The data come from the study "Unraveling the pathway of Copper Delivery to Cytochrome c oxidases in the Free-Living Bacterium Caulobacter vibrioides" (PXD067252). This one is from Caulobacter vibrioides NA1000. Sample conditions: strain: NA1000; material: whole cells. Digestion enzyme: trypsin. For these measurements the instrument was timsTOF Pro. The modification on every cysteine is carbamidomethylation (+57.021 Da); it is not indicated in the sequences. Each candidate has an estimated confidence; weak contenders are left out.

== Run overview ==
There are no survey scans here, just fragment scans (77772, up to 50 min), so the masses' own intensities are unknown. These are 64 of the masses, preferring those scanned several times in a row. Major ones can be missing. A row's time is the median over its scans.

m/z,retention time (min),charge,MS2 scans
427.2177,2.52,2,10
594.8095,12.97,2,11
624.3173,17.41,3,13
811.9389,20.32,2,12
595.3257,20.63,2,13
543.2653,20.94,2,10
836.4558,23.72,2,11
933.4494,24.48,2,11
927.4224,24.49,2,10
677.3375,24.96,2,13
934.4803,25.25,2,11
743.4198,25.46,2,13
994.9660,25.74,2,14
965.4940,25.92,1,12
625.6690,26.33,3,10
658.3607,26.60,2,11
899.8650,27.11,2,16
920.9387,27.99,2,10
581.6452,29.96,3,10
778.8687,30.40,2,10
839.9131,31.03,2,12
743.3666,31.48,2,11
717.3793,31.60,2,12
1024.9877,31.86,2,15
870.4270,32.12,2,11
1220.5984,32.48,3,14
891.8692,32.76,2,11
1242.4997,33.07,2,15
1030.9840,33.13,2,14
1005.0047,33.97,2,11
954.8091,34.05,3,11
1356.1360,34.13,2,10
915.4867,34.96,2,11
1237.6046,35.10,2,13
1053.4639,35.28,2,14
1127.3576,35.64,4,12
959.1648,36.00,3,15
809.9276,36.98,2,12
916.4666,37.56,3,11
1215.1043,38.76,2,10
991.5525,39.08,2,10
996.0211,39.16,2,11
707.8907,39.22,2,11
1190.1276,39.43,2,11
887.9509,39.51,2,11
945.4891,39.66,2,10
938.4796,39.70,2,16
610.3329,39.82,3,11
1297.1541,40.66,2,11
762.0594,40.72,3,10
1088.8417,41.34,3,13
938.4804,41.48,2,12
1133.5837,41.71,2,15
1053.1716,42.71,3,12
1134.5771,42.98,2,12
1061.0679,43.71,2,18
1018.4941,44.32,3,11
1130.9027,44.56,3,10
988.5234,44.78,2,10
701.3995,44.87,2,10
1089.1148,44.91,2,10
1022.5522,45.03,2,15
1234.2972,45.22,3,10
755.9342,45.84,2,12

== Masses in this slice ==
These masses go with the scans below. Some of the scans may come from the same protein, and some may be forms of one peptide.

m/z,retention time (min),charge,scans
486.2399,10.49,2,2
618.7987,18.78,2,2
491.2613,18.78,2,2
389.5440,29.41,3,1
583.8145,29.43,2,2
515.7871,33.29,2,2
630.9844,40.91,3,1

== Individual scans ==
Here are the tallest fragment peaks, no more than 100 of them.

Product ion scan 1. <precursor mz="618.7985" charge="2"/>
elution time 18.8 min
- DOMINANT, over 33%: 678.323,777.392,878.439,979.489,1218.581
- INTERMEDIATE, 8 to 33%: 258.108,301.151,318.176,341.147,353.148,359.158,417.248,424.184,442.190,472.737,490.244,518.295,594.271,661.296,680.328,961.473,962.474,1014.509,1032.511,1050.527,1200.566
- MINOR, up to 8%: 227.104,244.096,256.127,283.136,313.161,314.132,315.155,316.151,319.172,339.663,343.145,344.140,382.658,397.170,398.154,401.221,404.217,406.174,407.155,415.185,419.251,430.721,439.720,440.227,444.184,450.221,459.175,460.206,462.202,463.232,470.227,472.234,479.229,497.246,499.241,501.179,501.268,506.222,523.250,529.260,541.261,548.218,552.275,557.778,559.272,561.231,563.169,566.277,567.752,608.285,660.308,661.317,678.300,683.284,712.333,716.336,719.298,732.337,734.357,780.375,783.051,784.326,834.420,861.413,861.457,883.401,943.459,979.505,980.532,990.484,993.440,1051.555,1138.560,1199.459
Peptide call: DAATTVCTVNGK 99%
What each peak is: 258.11 b3; 301.15 y3-NH3; 318.18 y3; 339.66 y6 2+; 341.15 b4-H2O; 359.16 b4; 417.25 y4; 430.72 y8-H2O 2+; 439.72 y8 2+; 442.19 b5-H2O; 460.21 b5; 462.20 internal TTVC; 490.24 y9 2+; 501.27 y5-NH3; 518.30 y5; 541.26 b6-H2O; 552.28 y11-H2O 2+; 559.27 b6; 660.31 y6-H2O; 661.30 y6-NH3; 678.32 y6; 719.30 b7; 777.39 y7; 861.41 y8-NH3; 878.44 y8; 961.47 y9-H2O; 962.47 y9-NH3; 979.49 y9; 1032.51 y10-H2O; 1050.53 y10

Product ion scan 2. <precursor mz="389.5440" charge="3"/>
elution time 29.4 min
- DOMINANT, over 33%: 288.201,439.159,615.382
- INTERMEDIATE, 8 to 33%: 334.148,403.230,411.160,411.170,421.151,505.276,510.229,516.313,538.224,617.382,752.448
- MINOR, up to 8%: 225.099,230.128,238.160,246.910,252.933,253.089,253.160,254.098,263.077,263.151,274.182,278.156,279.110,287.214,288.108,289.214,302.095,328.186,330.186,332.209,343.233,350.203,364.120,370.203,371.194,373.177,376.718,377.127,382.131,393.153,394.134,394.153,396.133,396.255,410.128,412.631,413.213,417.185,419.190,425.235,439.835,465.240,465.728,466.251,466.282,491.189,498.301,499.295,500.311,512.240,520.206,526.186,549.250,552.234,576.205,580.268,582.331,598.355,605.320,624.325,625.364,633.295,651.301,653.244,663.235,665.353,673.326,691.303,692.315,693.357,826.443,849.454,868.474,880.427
Peptide call: LGEDHVLDIR 99%
What each peak is: 288.20 y2; 302.10 internal GED; 328.19 internal VLD; 376.72 y6 2+; 382.13 internal EDH; 403.23 y3; 425.24 y7-H2O 2+; 439.16 internal GEDH; 465.24 internal DHVL; 498.30 y4-H2O; 499.30 y4-NH3; 516.31 y4; 552.23 b5; 598.36 y5-NH3; 615.38 y5; 633.30 b6-H2O; 651.30 b6; 752.45 y6; 849.45 y7-H2O

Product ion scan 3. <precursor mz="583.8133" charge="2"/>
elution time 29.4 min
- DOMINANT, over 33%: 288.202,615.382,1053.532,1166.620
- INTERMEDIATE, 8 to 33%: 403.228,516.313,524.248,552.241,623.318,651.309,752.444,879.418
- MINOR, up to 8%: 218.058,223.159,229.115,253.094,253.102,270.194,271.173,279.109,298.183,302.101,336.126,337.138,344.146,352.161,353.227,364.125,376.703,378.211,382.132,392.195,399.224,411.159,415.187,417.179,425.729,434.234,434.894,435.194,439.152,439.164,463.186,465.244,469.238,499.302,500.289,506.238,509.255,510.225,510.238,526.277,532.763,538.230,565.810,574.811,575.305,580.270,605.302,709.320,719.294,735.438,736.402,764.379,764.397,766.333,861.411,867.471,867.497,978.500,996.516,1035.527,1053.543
Same neutral mass as scan 2, in a different charge state and at about the same time. Recurring here: that scan's b5, b6, y2, y3, y4, y5 and y6.
Peptide call: LGEDHVLDIR 99%
What each peak is: 253.09 internal DH; 270.19 y2-H2O; 271.17 y2-NH3; 288.20 y2; 302.10 internal GED; 352.16 internal DHV; 403.23 y3; 415.19 b4; 425.73 y7-NH3 2+; 434.23 y7 2+; 465.24 internal DHVL; 516.31 y4; 524.25 a5; 552.24 b5; 574.81 prec-H2O 2+; 575.31 prec-NH3 2+; 615.38 y5; 623.32 a6; 651.31 b6; 736.40 a7; 752.44 y6; 764.40 b7; 861.41 b8-H2O; 867.47 y7; 879.42 b8; 978.50 y8-H2O; 996.52 y8; 1035.53 y9-H2O; 1053.53 y9; 1166.62 prec

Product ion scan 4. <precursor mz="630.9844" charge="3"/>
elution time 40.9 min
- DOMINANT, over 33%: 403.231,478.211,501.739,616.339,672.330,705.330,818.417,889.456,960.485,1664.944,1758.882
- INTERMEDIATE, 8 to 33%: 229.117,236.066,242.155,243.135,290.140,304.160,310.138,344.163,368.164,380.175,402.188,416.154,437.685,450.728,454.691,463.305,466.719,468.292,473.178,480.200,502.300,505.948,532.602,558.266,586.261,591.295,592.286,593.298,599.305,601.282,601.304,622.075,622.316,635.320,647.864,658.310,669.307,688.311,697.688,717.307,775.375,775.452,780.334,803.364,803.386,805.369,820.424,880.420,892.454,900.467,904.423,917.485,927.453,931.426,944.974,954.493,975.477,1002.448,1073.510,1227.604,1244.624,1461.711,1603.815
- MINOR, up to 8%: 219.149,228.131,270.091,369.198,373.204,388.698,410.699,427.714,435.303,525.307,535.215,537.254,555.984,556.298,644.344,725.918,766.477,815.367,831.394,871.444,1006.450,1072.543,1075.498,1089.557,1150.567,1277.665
Peptide call: RDTLDAMQAALNLGMDR 90%
What each peak is: 290.14 y2; 344.16 y6-H2O 2+; 402.19 b7 2+; 478.21 y4; 501.74 b9 2+; 537.25 b10 2+; 591.30 y5; 601.30 b5; 672.33 b6; 688.31 y6-NH3; 705.33 y6; 775.38 a7; 803.36 b7; 818.42 y7; 871.44 y8-H2O; 889.46 y8; 931.43 b8; 960.49 y9; 1002.45 b9; 1073.51 b10
Probable co-eluting peptide: DHYGLTQLVLHPETPGFNVVER (4+, m/z 631.08): 304.16 y2; 403.23 y3; 416.15 b3; 473.18 b4; 502.30 y4; 586.26 b5; 616.34 y5; 815.37 b7; 820.42 y7; 917.49 y8; 1244.62 y11; 1277.67 b11; 1758.88 b16

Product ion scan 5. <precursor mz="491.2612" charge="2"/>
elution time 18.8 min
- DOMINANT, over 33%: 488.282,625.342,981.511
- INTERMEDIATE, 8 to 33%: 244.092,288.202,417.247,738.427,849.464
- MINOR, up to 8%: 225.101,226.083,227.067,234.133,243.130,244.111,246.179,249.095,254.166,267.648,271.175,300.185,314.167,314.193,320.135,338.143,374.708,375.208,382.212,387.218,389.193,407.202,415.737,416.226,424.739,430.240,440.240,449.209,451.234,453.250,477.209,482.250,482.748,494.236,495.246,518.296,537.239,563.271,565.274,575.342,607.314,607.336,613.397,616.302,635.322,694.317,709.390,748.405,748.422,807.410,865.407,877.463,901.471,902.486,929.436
Peptide call: DQIHAEIR 99%
What each peak is: 226.08 b2-H2O; 227.07 b2-NH3; 244.09 b2; 271.18 y2-NH3; 288.20 y2; 320.14 internal HAE-H2O; 338.14 internal HAE; 417.25 y3; 424.74 y7-H2O 2+; 451.23 internal IHAE; 477.21 b4-NH3; 482.25 prec-H2O 2+; 482.75 prec-NH3 2+; 488.28 y4; 494.24 b4; 565.27 b5; 607.34 y5-H2O; 625.34 y5; 694.32 b6; 738.43 y6; 807.41 b7; 849.46 y7-NH3; 981.51 prec

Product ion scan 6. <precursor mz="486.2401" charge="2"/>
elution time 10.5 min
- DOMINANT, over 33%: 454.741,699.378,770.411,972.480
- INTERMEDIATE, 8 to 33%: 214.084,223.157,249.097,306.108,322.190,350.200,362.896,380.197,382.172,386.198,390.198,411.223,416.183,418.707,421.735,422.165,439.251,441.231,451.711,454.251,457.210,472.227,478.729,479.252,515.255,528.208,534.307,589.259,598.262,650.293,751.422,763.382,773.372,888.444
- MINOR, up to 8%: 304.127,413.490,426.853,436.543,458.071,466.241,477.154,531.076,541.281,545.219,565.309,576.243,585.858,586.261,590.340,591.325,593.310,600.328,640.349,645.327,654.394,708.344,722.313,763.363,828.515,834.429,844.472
Peptide call: HAIEM(ox)QAR 90%
What each peak is: 322.19 b3; 598.26 b5; 650.29 y5; 699.38 y6-CH4SO; 763.38 y6; 834.43 y7

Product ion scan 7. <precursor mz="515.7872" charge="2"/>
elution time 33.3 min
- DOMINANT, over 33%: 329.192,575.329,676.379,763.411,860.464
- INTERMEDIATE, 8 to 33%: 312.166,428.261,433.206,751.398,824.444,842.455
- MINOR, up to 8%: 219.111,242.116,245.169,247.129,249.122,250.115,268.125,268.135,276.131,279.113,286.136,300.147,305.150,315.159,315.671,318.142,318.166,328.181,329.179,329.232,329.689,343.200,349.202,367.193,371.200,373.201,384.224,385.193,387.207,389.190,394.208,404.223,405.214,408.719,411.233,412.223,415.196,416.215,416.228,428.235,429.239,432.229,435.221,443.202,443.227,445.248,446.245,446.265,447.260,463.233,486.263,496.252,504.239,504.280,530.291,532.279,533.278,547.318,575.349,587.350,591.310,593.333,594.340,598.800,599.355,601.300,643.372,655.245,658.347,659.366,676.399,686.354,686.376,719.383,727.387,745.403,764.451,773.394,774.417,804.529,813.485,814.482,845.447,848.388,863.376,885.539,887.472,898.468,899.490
Peptide call: GLPSTFVPGR 99%
What each peak is: 249.12 internal TF; 312.17 y3-NH3; 329.19 y3; 329.69 y6-H2O 2+; 373.20 y7-H2O 2+; 411.23 y4-NH3; 428.26 y4; 433.21 internal PSTF; 435.22 internal STFV; 532.28 internal PSTFV; 575.33 y5; 676.38 y6; 745.40 y7-H2O; 763.41 y7; 842.46 y8-H2O; 860.46 y8

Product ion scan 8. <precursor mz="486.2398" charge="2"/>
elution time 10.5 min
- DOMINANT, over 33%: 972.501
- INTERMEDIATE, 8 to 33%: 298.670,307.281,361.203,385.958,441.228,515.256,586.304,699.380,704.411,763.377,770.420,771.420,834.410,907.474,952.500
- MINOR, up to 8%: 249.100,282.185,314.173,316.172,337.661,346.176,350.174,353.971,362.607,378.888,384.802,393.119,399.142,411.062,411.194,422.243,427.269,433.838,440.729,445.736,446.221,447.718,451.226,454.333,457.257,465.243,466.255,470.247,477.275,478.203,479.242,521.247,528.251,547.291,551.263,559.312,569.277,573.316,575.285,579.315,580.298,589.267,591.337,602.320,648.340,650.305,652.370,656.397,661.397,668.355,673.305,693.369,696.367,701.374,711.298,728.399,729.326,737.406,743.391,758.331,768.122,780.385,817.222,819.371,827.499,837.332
The same precursor as scan 6 and at about the same time. Recurring here: scan 6's y5, y6 and y7.
Peptide call: HAIEM(ox)QAR 90%
What each peak is: 451.23 b4; 521.25 y4; 650.31 y5; 699.38 y6-CH4SO; 763.38 y6; 834.41 y7

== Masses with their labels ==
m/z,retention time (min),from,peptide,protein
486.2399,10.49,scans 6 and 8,HAIEM(ox)QAR,queC
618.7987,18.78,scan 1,DAATTVCTVNGK,UrcA family protein (A0A0H3IA78)
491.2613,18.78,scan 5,DQIHAEIR,UrcA family protein (A0A0H3IA78)
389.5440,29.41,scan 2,LGEDHVLDIR,queC
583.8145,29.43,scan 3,LGEDHVLDIR,queC
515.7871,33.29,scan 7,GLPSTFVPGR,queC
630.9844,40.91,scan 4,RDTLDAMQAALNLGMDR,queC

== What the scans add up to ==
- Scans 1 and 5: 2 peptides of UrcA family protein (CCNA_03896, A0A0H3IA78). These scans cover residues 47-58 and 107-114 of its 155 residues.
- Scans 2, 3, 4, 6, 7 and 8: 4 peptides of 7-cyano-7-deazaguanine synthase (queC, B8H3X3). These scans cover residues 44-51, 69-78, 100-109 and 146-162 of its 242 residues.